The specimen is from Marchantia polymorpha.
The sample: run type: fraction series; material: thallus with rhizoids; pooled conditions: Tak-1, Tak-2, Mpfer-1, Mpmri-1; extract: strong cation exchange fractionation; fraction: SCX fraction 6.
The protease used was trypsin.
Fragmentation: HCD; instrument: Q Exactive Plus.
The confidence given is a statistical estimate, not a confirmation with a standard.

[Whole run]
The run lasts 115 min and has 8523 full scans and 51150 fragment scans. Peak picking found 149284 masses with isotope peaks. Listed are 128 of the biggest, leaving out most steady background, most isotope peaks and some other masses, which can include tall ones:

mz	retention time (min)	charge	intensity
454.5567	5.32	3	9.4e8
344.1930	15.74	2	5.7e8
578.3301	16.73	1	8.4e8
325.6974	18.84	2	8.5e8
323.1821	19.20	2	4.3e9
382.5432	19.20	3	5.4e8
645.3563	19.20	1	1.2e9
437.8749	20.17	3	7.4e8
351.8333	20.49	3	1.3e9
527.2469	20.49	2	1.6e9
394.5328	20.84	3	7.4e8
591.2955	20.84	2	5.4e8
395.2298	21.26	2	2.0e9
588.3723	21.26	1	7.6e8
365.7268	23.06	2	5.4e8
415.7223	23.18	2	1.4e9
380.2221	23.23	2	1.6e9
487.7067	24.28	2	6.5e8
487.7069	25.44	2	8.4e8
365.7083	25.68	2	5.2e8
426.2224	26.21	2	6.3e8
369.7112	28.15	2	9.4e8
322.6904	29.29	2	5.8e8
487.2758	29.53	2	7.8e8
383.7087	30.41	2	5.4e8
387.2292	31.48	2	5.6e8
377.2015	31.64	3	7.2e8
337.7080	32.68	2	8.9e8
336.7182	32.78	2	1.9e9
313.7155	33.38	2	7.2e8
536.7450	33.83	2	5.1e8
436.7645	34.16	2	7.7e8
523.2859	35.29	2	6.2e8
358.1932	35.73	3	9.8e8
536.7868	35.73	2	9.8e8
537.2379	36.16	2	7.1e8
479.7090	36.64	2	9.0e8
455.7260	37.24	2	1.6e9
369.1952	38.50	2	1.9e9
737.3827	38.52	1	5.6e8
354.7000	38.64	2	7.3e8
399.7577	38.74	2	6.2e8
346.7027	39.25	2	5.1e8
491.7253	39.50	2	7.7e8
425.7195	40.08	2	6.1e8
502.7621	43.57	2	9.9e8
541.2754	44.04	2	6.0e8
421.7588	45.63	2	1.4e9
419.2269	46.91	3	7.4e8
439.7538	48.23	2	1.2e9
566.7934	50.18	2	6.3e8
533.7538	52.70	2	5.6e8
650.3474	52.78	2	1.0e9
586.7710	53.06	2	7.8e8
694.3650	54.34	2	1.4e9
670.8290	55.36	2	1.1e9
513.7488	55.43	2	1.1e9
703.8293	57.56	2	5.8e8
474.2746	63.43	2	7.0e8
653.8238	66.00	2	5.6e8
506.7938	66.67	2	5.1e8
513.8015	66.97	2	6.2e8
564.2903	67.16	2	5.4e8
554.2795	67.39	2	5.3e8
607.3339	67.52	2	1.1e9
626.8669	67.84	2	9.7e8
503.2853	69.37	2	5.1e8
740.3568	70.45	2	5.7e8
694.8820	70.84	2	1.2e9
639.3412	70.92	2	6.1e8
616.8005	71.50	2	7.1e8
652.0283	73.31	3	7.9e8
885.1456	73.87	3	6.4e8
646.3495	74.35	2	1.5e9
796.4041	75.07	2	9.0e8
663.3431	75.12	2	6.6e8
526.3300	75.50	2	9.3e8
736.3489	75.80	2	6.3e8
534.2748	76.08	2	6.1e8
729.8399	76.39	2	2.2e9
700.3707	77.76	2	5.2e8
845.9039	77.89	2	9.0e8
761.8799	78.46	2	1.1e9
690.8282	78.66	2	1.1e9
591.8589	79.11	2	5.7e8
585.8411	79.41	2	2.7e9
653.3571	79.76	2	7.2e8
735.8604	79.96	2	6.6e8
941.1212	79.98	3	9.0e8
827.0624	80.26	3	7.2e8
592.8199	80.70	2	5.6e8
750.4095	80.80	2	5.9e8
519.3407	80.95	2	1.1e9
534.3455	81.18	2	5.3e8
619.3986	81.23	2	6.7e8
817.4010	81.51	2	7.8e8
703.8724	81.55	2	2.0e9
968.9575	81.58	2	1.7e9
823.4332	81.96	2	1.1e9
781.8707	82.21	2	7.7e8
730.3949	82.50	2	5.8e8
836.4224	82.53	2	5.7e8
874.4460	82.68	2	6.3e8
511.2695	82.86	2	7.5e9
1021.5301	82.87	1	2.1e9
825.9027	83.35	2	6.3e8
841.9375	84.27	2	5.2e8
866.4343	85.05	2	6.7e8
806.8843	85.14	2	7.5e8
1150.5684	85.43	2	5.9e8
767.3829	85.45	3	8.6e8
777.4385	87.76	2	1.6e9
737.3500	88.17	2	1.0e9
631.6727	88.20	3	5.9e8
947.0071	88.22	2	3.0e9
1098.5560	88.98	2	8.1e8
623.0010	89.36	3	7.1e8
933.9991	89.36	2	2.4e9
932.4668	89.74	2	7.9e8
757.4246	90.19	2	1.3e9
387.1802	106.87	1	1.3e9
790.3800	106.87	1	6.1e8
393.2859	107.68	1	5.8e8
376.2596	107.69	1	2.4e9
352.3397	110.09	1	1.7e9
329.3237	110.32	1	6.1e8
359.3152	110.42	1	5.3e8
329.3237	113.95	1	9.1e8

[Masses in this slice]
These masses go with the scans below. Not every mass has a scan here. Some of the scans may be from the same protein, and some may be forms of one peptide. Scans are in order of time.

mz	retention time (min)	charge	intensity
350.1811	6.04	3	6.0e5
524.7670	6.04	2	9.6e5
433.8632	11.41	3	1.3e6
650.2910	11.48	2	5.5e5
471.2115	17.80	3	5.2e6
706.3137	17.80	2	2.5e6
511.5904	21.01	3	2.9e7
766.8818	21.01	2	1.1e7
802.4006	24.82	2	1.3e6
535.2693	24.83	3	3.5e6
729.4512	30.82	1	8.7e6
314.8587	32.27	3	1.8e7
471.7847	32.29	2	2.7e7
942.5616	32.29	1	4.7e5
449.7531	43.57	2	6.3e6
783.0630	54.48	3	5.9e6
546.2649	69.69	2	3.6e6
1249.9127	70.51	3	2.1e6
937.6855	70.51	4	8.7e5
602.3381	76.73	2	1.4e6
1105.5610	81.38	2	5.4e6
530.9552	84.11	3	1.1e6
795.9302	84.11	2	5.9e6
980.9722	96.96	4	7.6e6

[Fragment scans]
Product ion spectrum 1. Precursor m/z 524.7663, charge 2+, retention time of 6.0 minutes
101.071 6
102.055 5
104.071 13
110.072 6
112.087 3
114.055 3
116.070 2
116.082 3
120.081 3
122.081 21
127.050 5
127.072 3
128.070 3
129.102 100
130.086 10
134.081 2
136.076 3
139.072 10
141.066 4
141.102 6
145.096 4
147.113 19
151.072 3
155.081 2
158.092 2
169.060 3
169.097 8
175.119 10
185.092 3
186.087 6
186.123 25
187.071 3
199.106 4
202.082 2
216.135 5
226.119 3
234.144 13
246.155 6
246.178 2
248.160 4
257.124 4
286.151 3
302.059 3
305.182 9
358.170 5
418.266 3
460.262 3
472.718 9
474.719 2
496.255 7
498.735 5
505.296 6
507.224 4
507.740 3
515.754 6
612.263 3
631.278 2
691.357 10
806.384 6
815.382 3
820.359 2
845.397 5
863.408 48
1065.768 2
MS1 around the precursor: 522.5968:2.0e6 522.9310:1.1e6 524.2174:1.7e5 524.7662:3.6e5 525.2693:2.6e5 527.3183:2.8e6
Ranking:
  GKGDGESLASK 99%
Source protein: Phosphoglycerate kinase (AXG93_1543s1030, A0A176VXE6)
Ions assigned: {"147.11": "y1", "234.14": "y2", "305.18": "y3", "418.27": "y4", "505.30": "y5", "691.36": "y7", "806.38": "y8", "863.41": "y9", "496.26": "y10^2+", "186.12": "b2", "358.17": "b4", "815.38": "b9", "129.10": "y1-H2O", "130.09": "y1-NH3", "216.14": "y2-H2O", "845.40": "y9-H2O", "169.10": "b2-NH3", "226.12": "b3-NH3", "515.75": "precursor-H2O^2+", "102.06": "immonium E"}

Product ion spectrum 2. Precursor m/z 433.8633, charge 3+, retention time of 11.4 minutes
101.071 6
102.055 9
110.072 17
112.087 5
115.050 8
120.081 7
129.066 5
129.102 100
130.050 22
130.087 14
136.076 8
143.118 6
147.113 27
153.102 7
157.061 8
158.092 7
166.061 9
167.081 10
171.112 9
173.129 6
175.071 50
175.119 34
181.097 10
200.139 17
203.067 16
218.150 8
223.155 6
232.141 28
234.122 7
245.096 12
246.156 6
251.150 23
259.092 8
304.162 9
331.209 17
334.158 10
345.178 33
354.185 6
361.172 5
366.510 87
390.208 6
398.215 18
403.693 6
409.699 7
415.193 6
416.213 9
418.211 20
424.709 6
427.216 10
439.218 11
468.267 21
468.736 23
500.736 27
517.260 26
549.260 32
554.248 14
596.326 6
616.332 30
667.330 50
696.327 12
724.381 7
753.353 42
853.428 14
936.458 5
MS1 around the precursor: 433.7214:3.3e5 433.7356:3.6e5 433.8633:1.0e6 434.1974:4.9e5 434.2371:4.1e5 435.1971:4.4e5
Ranking:
  DSPM(ox)EQQHVGR 99%
Source protein: Dehydrin (Mp_6g15610, A0AAF6BSE8)
Ions assigned: {"175.12": "y1", "232.14": "y2", "331.21": "y3", "468.27": "y4", "596.33": "y5", "724.38": "y6", "853.43": "y7", "427.22": "y7^2+", "500.74": "y8^2+", "334.16": "y8^3+", "549.26": "y9^2+", "366.51": "y9^3+", "203.07": "b2", "158.09": "y1-NH3", "354.19": "y6-NH3^2+", "418.21": "y7-H2O^2+", "936.46": "y8-CH4SO", "468.74": "y8-CH4SO^2+", "517.26": "y9-CH4SO^2+", "175.07": "a2", "101.07": "immonium Q", "102.06": "immonium E", "110.07": "immonium H", "112.09": "immonium R-NH3"}

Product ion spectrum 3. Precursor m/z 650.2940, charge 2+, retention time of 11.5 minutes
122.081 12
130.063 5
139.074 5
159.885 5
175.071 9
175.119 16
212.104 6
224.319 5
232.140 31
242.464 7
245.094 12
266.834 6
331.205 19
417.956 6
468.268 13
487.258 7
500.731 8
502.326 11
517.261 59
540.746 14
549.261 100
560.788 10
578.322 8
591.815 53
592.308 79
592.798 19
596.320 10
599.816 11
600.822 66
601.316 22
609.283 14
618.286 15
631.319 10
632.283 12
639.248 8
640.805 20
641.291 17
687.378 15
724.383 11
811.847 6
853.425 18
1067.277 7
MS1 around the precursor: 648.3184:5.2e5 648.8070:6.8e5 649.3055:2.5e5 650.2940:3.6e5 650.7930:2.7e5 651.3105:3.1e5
Same neutral mass as scan 2, in a different charge state and at about the same time. Recurring here: scan 2's y2, y3, y4, y5, y6, y7, y8^2+ and y9^2+.
Ranking:
  DSPM(ox)EQQHVGR 99%
Source protein: Dehydrin (Mp_6g15610, A0AAF6BSE8)
Ions assigned: {"175.12": "y1", "232.14": "y2", "331.21": "y3", "468.27": "y4", "596.32": "y5", "724.38": "y6", "853.43": "y7", "500.73": "y8^2+", "549.26": "y9^2+", "517.26": "y9-CH4SO^2+", "540.75": "y9-NH3^2+", "175.07": "a2", "618.29": "precursor-CH4SO^2+", "641.29": "precursor-H2O^2+"}

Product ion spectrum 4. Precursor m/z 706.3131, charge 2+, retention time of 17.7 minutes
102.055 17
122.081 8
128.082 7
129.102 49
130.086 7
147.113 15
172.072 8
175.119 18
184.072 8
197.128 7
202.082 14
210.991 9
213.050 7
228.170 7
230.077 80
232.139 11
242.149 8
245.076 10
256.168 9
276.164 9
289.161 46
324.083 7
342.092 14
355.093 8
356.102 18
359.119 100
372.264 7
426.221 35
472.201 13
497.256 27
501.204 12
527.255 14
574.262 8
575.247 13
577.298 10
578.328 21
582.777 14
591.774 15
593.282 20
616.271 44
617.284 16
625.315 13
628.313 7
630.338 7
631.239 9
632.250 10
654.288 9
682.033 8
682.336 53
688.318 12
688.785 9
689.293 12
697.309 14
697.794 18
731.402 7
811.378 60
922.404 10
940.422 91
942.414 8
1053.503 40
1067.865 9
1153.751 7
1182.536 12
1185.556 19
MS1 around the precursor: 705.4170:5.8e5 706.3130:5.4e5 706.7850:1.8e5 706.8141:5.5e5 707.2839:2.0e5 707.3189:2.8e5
Ranking:
  NDELEEGQAHGGR 99%
Source protein: Dehydrin (Mp_6g15610, A0AAF6BSE8)
Ions assigned: {"175.12": "y1", "232.14": "y2", "289.16": "y3", "426.22": "y4", "497.26": "y5", "625.32": "y6", "682.34": "y7", "811.38": "y8", "940.42": "y9", "1053.50": "y10", "527.26": "y10^2+", "1182.54": "y11", "591.77": "y11^2+", "230.08": "b2", "359.12": "b3", "472.20": "b4", "922.40": "y9-H2O", "582.78": "y11-H2O^2+", "213.05": "b2-NH3", "342.09": "b3-NH3", "202.08": "a2", "697.31": "precursor-H2O^2+", "697.79": "precursor-NH3^2+", "245.08": "internal-DE", "102.06": "immonium E"}

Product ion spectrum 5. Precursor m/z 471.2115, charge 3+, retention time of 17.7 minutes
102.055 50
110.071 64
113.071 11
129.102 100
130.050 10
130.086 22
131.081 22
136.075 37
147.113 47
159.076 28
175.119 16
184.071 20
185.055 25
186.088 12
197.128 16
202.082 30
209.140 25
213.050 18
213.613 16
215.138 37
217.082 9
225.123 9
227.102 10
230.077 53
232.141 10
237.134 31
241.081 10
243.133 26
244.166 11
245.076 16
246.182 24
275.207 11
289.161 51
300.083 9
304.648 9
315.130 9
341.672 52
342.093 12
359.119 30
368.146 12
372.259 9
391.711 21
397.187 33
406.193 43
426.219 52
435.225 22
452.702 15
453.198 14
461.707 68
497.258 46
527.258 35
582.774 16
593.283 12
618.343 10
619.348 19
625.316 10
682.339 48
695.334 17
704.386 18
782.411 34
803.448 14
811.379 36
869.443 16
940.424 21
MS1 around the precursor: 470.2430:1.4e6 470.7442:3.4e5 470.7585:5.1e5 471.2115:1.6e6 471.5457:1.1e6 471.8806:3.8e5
Same neutral mass as scan 4, at another charge and at about the same time. Shared peaks include that scan's y3, y4, y5, y6, y7, y8, y9 and y10^2+.
Ranking:
  NDELEEGQAHGGR 99%
Source protein: Dehydrin (Mp_6g15610, A0AAF6BSE8)
Ions assigned: {"175.12": "y1", "232.14": "y2", "289.16": "y3", "426.22": "y4", "213.61": "y4^2+", "497.26": "y5", "625.32": "y6", "682.34": "y7", "341.67": "y7^2+", "811.38": "y8", "406.19": "y8^2+", "940.42": "y9", "527.26": "y10^2+", "230.08": "b2", "359.12": "b3", "304.65": "y6-NH3^2+", "397.19": "y8-H2O^2+", "461.71": "y9-H2O^2+", "582.77": "y11-H2O^2+", "213.05": "b2-NH3", "342.09": "b3-NH3", "202.08": "a2", "186.09": "internal-GQ", "215.14": "internal-EL-CO", "217.08": "internal-DE-CO", "225.12": "internal-EL-H2O", "243.13": "internal-EL", "245.08": "internal-DE", "315.13": "internal-EGQ", "102.06": "immonium E", "110.07": "immonium H"}

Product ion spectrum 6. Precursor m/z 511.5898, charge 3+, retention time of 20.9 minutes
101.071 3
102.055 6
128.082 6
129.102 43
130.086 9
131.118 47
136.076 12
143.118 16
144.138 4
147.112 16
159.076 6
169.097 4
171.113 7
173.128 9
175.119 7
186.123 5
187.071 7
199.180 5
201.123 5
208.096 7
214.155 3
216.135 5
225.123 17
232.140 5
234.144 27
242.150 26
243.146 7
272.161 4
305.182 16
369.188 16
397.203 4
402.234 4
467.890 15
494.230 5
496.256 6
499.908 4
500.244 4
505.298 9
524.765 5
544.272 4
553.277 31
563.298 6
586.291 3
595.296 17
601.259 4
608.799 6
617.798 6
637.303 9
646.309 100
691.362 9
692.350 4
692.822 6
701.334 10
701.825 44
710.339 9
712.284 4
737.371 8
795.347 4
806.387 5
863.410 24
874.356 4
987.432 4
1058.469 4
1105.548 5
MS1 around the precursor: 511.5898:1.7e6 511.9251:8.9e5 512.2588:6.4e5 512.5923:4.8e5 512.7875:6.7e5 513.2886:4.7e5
Relative to scan 1, this peptide measures about 484.23 Da heavier. Recurring here: that scan's y1, y2, y3, y5, y7, y8, y9 and y10^2+.
Ranking:
  LQGEGGKGDGESLASK 99%
Source protein: Phosphoglycerate kinase (AXG93_1543s1030, A0A176VXE6)
Ions assigned: {"147.11": "y1", "234.14": "y2", "305.18": "y3", "505.30": "y5", "691.36": "y7", "806.39": "y8", "863.41": "y9", "496.26": "y10^2+", "524.77": "y11^2+", "1105.55": "y12", "553.28": "y12^2+", "617.80": "y13^2+", "646.31": "y14^2+", "710.34": "y15^2+", "242.15": "b2", "129.10": "y1-H2O", "130.09": "y1-NH3", "216.14": "y2-H2O", "201.12": "y4-NH3^2+", "544.27": "y12-H2O^2+", "608.80": "y13-H2O^2+", "637.30": "y14-H2O^2+", "701.33": "y15-H2O^2+", "701.83": "y15-NH3^2+", "225.12": "b2-NH3", "214.16": "a2", "159.08": "internal-AS", "186.12": "internal-GK", "187.07": "internal-GE", "243.15": "internal-GGK", "272.16": "internal-SLA", "101.07": "immonium Q", "102.06": "immonium E"}

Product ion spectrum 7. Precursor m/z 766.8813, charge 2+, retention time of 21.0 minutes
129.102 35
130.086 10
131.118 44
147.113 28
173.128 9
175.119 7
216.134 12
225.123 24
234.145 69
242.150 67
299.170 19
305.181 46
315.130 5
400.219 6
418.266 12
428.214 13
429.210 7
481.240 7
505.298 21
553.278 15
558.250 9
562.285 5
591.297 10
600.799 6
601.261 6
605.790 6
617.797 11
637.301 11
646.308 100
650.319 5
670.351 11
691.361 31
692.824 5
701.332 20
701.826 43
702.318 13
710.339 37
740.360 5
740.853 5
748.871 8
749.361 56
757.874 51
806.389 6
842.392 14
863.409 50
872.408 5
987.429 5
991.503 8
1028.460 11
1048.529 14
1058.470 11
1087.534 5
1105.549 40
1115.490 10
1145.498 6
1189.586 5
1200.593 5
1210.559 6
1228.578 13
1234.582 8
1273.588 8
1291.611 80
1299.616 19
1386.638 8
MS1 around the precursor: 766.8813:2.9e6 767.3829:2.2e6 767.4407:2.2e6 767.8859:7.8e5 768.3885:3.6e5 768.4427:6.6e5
Same neutral mass as scan 6, in a different charge state and at about the same time. Recurring here: scan 6's y7, y8, y9, y12, y12^2+, y13^2+, y14^2+ and y15^2+.
Ranking:
  LQGEGGKGDGESLASK 99%
Source protein: Phosphoglycerate kinase (AXG93_1543s1030, A0A176VXE6)
Ions assigned: {"147.11": "y1", "234.15": "y2", "305.18": "y3", "418.27": "y4", "505.30": "y5", "691.36": "y7", "806.39": "y8", "863.41": "y9", "991.50": "y10", "1048.53": "y11", "1105.55": "y12", "553.28": "y12^2+", "1234.58": "y13", "617.80": "y13^2+", "1291.61": "y14", "646.31": "y14^2+", "710.34": "y15^2+", "242.15": "b2", "299.17": "b3", "428.21": "b4", "670.35": "b7", "842.39": "b9", "1028.46": "b11", "1115.49": "b12", "558.25": "b12^2+", "1228.58": "b13", "1299.62": "b14", "1386.64": "b15", "129.10": "y1-H2O", "130.09": "y1-NH3", "216.13": "y2-H2O", "1087.53": "y12-H2O", "1273.59": "y14-H2O", "637.30": "y14-H2O^2+", "701.33": "y15-H2O^2+", "701.83": "y15-NH3^2+", "225.12": "b2-NH3", "1210.56": "b13-H2O", "605.79": "b13-H2O^2+", "400.22": "a4", "757.87": "precursor-H2O^2+", "315.13": "internal-QGE"}

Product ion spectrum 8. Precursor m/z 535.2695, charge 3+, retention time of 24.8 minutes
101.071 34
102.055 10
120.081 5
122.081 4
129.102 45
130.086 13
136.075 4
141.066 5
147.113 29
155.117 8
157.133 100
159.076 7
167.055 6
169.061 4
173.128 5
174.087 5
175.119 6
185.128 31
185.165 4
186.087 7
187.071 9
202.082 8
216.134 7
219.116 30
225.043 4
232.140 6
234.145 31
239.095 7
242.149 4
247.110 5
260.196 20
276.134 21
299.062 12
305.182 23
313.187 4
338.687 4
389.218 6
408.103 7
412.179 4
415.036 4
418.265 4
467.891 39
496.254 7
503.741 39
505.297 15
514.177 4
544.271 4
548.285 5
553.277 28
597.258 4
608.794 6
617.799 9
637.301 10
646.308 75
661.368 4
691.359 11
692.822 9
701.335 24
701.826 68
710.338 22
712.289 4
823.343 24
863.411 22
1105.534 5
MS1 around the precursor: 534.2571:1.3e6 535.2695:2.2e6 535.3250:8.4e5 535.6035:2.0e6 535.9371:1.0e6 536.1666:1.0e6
Relative to scan 7, this peptide measures about 71.04 Da heavier. Shared peaks include scan 7's y4, y5, y7, y9, y12^2+, y13^2+, y14^2+ and y15^2+. Shifted by that mass: that scan's b2 to 313.19 (b3 here).
Ranking:
  ALQGEGGKGDGESLASK 99%
Source protein: Phosphoglycerate kinase (AXG93_1543s1030, A0A176VXE6)
Ions assigned: {"147.11": "y1", "234.15": "y2", "305.18": "y3", "418.27": "y4", "505.30": "y5", "691.36": "y7", "863.41": "y9", "496.25": "y10^2+", "553.28": "y12^2+", "617.80": "y13^2+", "646.31": "y14^2+", "710.34": "y15^2+", "185.13": "b2", "313.19": "b3", "129.10": "y1-H2O", "130.09": "y1-NH3", "216.13": "y2-H2O", "544.27": "y12-H2O^2+", "608.79": "y13-H2O^2+", "637.30": "y14-H2O^2+", "701.34": "y15-H2O^2+", "701.83": "y15-NH3^2+", "157.13": "a2", "141.07": "internal-AS-H2O", "159.08": "internal-AS", "169.06": "internal-GE-H2O", "186.09": "internal-QG", "187.07": "internal-GE", "242.15": "internal-LQ", "101.07": "immonium Q", "102.06": "immonium E"}

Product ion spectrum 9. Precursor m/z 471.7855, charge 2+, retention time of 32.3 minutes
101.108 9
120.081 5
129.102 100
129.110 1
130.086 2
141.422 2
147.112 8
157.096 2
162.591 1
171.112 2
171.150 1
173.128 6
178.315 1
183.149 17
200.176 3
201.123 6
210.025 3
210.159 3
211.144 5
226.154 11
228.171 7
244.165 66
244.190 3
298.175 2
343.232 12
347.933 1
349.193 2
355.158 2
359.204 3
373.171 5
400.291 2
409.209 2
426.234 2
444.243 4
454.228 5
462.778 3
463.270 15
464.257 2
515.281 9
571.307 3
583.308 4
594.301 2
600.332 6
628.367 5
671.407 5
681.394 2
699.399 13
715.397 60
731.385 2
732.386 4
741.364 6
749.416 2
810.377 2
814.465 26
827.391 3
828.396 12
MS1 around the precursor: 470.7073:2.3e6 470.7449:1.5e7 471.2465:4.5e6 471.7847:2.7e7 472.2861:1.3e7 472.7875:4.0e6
Ranking:
  KVSIGDVPK 99%
Source protein: Phosphoglycerate kinase (AXG93_1543s1030, A0A176VXE6)
Ions assigned: {"147.11": "y1", "244.17": "y2", "343.23": "y3", "515.28": "y5", "628.37": "y6", "715.40": "y7", "814.47": "y8", "228.17": "b2", "600.33": "b6", "699.40": "b7", "129.10": "y1-H2O", "130.09": "y1-NH3", "226.15": "y2-H2O", "349.19": "y7-H2O^2+", "210.16": "b2-H2O", "211.14": "b2-NH3", "298.18": "b3-NH3", "583.31": "b6-NH3", "681.39": "b7-H2O", "101.11": "a1", "200.18": "a2", "671.41": "a7", "462.78": "precursor-H2O^2+", "463.27": "precursor-NH3^2+", "171.11": "internal-IG", "173.13": "internal-SI-CO", "201.12": "internal-SI", "373.17": "internal-SIGD"}

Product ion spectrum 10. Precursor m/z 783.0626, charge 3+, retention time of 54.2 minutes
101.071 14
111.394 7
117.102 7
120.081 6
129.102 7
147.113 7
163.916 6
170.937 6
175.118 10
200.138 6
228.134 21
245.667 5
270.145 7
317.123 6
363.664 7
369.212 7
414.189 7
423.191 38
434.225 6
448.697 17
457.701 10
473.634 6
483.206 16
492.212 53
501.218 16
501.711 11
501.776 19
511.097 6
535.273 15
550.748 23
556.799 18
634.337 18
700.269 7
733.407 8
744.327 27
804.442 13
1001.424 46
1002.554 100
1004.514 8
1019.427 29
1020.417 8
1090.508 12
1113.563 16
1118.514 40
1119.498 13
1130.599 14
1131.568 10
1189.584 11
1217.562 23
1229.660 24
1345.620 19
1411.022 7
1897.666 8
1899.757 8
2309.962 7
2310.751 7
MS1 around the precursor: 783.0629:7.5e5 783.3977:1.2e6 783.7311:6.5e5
Ranking:
  RANEDSATSSVVQPTAVVTTEGK 99%
Source protein: GYF domain-containing protein (MARPO_0013s0059, A0A2R6XI92)
Ions assigned: {"147.11": "y1", "434.23": "y4", "535.27": "y5", "634.34": "y6", "733.41": "y7", "804.44": "y8", "1002.55": "y10", "501.78": "y10^2+", "1130.60": "y11", "1229.66": "y12", "744.33": "b7", "423.19": "b8^2+", "1019.43": "b10", "1118.51": "b11", "1217.56": "b12", "1345.62": "b13", "129.10": "y1-H2O", "1113.56": "y11-NH3", "556.80": "y11-H2O^2+", "363.66": "b7-H2O^2+", "414.19": "b8-H2O^2+", "457.70": "b9-H2O^2+", "1001.42": "b10-H2O", "501.22": "b10-H2O^2+", "501.71": "b10-NH3^2+", "550.75": "b11-H2O^2+", "1090.51": "a11", "1189.58": "a12", "200.14": "internal-VQ-CO", "228.13": "internal-VQ", "270.15": "internal-PTA", "369.21": "internal-PTAV", "101.07": "immonium Q"}

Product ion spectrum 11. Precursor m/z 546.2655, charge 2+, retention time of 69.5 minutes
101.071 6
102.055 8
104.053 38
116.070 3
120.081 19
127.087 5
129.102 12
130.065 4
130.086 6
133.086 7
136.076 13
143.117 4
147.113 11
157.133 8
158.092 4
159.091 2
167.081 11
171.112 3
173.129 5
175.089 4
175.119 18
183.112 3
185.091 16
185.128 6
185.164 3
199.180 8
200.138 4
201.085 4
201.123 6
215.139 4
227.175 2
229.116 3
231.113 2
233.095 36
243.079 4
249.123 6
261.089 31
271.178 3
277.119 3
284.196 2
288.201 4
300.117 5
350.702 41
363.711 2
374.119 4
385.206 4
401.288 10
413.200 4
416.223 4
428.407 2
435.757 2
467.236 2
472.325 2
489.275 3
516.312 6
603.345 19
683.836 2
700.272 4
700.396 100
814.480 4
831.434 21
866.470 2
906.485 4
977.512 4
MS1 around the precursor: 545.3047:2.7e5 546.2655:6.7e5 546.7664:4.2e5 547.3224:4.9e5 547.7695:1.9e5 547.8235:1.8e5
Ranking:
  EMMPSDIIR 99%
Source protein: GYF domain-containing protein (MARPO_0013s0059, A0A2R6XI92)
Ions assigned: {"175.12": "y1", "288.20": "y2", "401.29": "y3", "516.31": "y4", "603.35": "y5", "700.40": "y6", "350.70": "y6^2+", "831.43": "y7", "416.22": "y7^2+", "261.09": "b2", "158.09": "y1-NH3", "271.18": "y2-NH3", "243.08": "b2-H2O", "374.12": "b3-H2O", "102.06": "a1", "233.10": "a2", "167.08": "internal-PS-H2O", "185.09": "internal-PS", "199.18": "internal-II-CO", "201.12": "internal-DI-CO", "227.18": "internal-II", "229.12": "internal-DI", "300.12": "internal-PSD", "413.20": "internal-PSDI", "104.05": "immonium M"}

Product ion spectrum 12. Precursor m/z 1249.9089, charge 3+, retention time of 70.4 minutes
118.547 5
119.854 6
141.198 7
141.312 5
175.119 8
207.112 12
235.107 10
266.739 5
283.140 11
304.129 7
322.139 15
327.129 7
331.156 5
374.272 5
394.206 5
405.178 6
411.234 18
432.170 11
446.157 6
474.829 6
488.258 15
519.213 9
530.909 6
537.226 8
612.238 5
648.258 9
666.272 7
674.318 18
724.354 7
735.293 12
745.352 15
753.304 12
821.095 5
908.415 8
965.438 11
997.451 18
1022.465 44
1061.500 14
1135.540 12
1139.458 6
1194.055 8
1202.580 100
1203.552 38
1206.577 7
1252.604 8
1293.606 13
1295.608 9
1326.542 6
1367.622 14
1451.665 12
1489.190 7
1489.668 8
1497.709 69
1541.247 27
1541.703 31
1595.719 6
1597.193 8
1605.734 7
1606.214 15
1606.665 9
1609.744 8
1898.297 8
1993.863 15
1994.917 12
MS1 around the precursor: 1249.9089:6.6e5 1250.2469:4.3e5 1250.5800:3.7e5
Ranking:
  SFSSQESPYGSSVPNAKPSEAGTGTSALGGYAGEGGAQR with an M+1 precursor 99%
Source protein: Dehydrin (Mp_6g15610, A0AAF6BSE8)
Ions assigned: {"175.12": "y1", "488.26": "y5", "674.32": "y7", "745.35": "y8", "908.42": "y9", "965.44": "y10", "1022.47": "y11", "1135.54": "y12", "1206.58": "y13", "1293.61": "y14", "1451.67": "y16", "1609.74": "y18", "997.45": "y22^2+", "1061.50": "y23^2+", "1202.58": "y26^2+", "1295.61": "y28^2+", "1367.62": "y30^2+", "1497.71": "y32^2+", "1541.25": "y33^2+", "1605.73": "y34^2+", "235.11": "b2", "322.14": "b3", "537.23": "b5", "666.27": "b6", "753.30": "b7", "1194.06": "y26-NH3^2+", "1489.19": "y32-NH3^2+", "304.13": "b3-H2O", "519.21": "b5-H2O", "648.26": "b6-H2O", "735.29": "b7-H2O", "1139.46": "b11-H2O", "1326.54": "b13-NH3", "207.11": "a2", "283.14": "internal-PNA", "331.16": "internal-GSSV", "411.23": "internal-PNAK", "432.17": "internal-SSQE"}

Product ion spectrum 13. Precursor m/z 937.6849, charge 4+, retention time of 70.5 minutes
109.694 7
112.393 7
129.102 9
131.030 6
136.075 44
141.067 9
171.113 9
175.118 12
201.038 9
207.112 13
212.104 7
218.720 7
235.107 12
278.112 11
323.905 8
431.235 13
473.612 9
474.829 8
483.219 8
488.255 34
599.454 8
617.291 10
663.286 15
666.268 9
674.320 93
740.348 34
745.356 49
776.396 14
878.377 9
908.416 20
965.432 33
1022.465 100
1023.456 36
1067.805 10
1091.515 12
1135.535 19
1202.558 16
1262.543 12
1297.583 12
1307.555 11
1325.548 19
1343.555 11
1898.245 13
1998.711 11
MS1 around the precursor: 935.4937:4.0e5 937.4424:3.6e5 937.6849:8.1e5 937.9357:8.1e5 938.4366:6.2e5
Ranking:
  SFSSQESPYGSSVPNAKPSEAGTGTSALGGYAGEGGAQR with an M+1 precursor 90%
Source protein: Dehydrin (Mp_6g15610, A0AAF6BSE8)
Ions assigned: {"175.12": "y1", "431.24": "y4", "488.26": "y5", "617.29": "y6", "674.32": "y7", "745.36": "y8", "908.42": "y9", "965.43": "y10", "483.22": "y10^2+", "1022.47": "y11", "1135.54": "y12", "1202.56": "y26^2+", "235.11": "b2", "666.27": "b6", "1343.56": "b13", "1325.55": "b13-H2O", "1262.54": "b26-NH3^2+", "1297.58": "b27-H2O^2+", "207.11": "a2", "171.11": "internal-LG", "212.10": "internal-PN", "278.11": "internal-GGY", "136.08": "immonium Y"}

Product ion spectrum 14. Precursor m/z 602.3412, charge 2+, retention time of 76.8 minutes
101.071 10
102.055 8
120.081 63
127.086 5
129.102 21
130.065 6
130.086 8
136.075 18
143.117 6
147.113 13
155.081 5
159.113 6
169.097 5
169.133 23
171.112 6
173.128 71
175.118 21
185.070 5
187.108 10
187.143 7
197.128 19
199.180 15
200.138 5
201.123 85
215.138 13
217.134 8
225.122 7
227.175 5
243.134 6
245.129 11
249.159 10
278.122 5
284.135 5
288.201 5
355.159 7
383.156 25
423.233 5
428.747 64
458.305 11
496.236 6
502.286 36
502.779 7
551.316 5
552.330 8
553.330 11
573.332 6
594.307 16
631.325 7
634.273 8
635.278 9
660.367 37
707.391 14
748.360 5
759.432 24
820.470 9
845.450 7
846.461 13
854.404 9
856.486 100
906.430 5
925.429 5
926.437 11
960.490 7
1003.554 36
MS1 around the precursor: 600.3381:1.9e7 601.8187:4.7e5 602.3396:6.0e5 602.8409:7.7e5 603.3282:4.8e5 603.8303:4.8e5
Ranking:
  TVFPVSDAVIR 99%
Source protein: GYF domain-containing protein (MARPO_0013s0059, A0A2R6XI92)
Ions assigned: {"175.12": "y1", "288.20": "y2", "458.31": "y4", "573.33": "y5", "660.37": "y6", "759.43": "y7", "856.49": "y8", "428.75": "y8^2+", "1003.55": "y9", "502.29": "y9^2+", "201.12": "b2", "173.13": "a2", "143.12": "internal-AV-CO", "159.11": "internal-VS-CO", "169.10": "internal-VS-H2O", "169.13": "internal-PV-CO", "171.11": "internal-AV", "187.11": "internal-VS", "197.13": "internal-PV", "217.13": "internal-FP-CO", "245.13": "internal-FP", "120.08": "immonium F"}

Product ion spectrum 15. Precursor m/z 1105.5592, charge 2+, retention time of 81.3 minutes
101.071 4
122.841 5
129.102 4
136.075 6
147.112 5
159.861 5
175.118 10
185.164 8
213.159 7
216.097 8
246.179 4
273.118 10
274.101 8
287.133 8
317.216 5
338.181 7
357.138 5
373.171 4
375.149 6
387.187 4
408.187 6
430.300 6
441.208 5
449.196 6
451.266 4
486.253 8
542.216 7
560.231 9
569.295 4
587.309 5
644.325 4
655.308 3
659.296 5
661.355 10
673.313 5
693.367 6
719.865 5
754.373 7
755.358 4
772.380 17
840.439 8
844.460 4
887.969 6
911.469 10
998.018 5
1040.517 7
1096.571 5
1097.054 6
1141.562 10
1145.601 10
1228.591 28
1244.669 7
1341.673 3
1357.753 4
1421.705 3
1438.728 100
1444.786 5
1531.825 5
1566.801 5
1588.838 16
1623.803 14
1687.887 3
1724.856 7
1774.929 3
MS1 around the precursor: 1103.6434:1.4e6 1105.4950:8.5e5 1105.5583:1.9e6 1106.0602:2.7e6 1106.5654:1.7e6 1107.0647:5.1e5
Ranking:
  IVSGETGQPISTEAFNQLYR 99%
Source protein: Mur ligase central domain-containing protein (Mp_5g17540, A0AAF6BJD8)
Ions assigned: {"175.12": "y1", "338.18": "y2", "451.27": "y3", "693.37": "y5", "840.44": "y6", "911.47": "y7", "1040.52": "y8", "1141.56": "y9", "1228.59": "y10", "1341.67": "y11", "1438.73": "y12", "719.87": "y12^2+", "1566.80": "y13", "1623.80": "y14", "1724.86": "y15", "213.16": "b2", "486.25": "b5", "587.31": "b6", "644.33": "b7", "772.38": "b8", "1421.71": "y12-NH3", "569.30": "b6-H2O", "754.37": "b8-H2O", "755.36": "b8-NH3", "185.16": "a2", "1097.05": "precursor-NH3^2+", "274.10": "internal-SGE", "287.13": "internal-TGQ", "373.17": "internal-VSGE", "375.15": "internal-SGET", "101.07": "immonium Q", "136.08": "immonium Y"}

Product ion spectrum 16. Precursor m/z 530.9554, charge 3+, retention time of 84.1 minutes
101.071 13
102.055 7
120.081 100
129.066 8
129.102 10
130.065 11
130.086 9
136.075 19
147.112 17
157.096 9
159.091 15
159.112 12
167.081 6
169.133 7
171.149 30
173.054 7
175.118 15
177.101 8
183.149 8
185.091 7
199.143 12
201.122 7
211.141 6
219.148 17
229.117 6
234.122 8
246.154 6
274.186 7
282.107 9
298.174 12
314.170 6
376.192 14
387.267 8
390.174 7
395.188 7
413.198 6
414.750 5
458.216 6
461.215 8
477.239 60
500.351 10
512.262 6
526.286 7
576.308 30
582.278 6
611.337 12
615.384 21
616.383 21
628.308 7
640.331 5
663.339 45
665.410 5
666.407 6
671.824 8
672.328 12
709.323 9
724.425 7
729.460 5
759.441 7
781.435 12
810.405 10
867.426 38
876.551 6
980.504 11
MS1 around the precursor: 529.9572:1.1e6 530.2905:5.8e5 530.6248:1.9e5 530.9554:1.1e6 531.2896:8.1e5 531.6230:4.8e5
Ranking:
  VVDPSLLGFSVTSNR 99%
Source protein: GYF domain-containing protein (MARPO_0013s0059, A0A2R6XI92)
Ions assigned: {"175.12": "y1", "376.19": "y3", "477.24": "y4", "576.31": "y5", "663.34": "y6", "810.41": "y7", "867.43": "y8", "980.50": "y9", "199.14": "b2", "314.17": "b3", "611.34": "b6", "724.43": "b7", "781.44": "b8", "171.15": "a2", "157.10": "internal-PS-CO", "167.08": "internal-PS-H2O", "185.09": "internal-PS", "201.12": "internal-SL", "298.17": "internal-PSL", "413.20": "internal-DPSL", "120.08": "immonium F"}

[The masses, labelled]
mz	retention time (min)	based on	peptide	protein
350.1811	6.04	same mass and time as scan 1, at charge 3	GKGDGESLASK	Phosphoglycerate kinase (A0A176VXE6)
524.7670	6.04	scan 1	GKGDGESLASK	Phosphoglycerate kinase (A0A176VXE6)
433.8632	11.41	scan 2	DSPM(ox)EQQHVGR	Dehydrin (A0AAF6BSE8)
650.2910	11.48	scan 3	DSPM(ox)EQQHVGR	Dehydrin (A0AAF6BSE8)
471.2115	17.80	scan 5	NDELEEGQAHGGR	Dehydrin (A0AAF6BSE8)
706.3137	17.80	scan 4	NDELEEGQAHGGR	Dehydrin (A0AAF6BSE8)
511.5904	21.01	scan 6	LQGEGGKGDGESLASK	Phosphoglycerate kinase (A0A176VXE6)
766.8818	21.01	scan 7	LQGEGGKGDGESLASK	Phosphoglycerate kinase (A0A176VXE6)
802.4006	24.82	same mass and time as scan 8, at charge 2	ALQGEGGKGDGESLASK	Phosphoglycerate kinase (A0A176VXE6)
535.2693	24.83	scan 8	ALQGEGGKGDGESLASK	Phosphoglycerate kinase (A0A176VXE6)
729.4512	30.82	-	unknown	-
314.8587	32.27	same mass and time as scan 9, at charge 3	KVSIGDVPK	Phosphoglycerate kinase (A0A176VXE6)
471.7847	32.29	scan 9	KVSIGDVPK	Phosphoglycerate kinase (A0A176VXE6)
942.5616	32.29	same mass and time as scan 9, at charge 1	KVSIGDVPK	Phosphoglycerate kinase (A0A176VXE6)
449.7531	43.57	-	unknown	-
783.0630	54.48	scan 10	RANEDSATSSVVQPTAVVTTEGK	GYF domain-containing protein (A0A2R6XI92)
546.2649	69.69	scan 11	EMMPSDIIR	GYF domain-containing protein (A0A2R6XI92)
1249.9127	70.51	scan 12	SFSSQESPYGSSVPNAKPSEAGTGTSALGGYAGEGGAQR with an M+1 precursor	Dehydrin (A0AAF6BSE8)
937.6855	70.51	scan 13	SFSSQESPYGSSVPNAKPSEAGTGTSALGGYAGEGGAQR with an M+1 precursor	Dehydrin (A0AAF6BSE8)
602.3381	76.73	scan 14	TVFPVSDAVIR	GYF domain-containing protein (A0A2R6XI92)
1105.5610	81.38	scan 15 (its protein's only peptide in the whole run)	IVSGETGQPISTEAFNQLYR	Mur ligase central domain-containing protein (A0AAF6BJD8) (rests on one peptide)
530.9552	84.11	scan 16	VVDPSLLGFSVTSNR	GYF domain-containing protein (A0A2R6XI92)
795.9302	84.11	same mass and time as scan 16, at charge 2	VVDPSLLGFSVTSNR	GYF domain-containing protein (A0A2R6XI92)
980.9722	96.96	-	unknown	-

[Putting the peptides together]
- Scans 1, 6, 7, 8 and 9: 4 peptides of Phosphoglycerate kinase (AXG93_1543s1030, A0A176VXE6). These scans cover residues 79-95 and 100-108 of its 502 residues.
- Scans 2, 3, 4, 5, 12 and 13: 3 peptides of Dehydrin (Mp_6g15610, A0AAF6BSE8). These scans cover residues 37-47, 81-93 and 230-268 of its 505 residues.
- Scans 10, 11, 14 and 16: 4 peptides of GYF domain-containing protein (MARPO_0013s0059, A0A2R6XI92). These scans cover residues 2016-2038, 2098-2117 and 2170-2184 of its 2195 residues.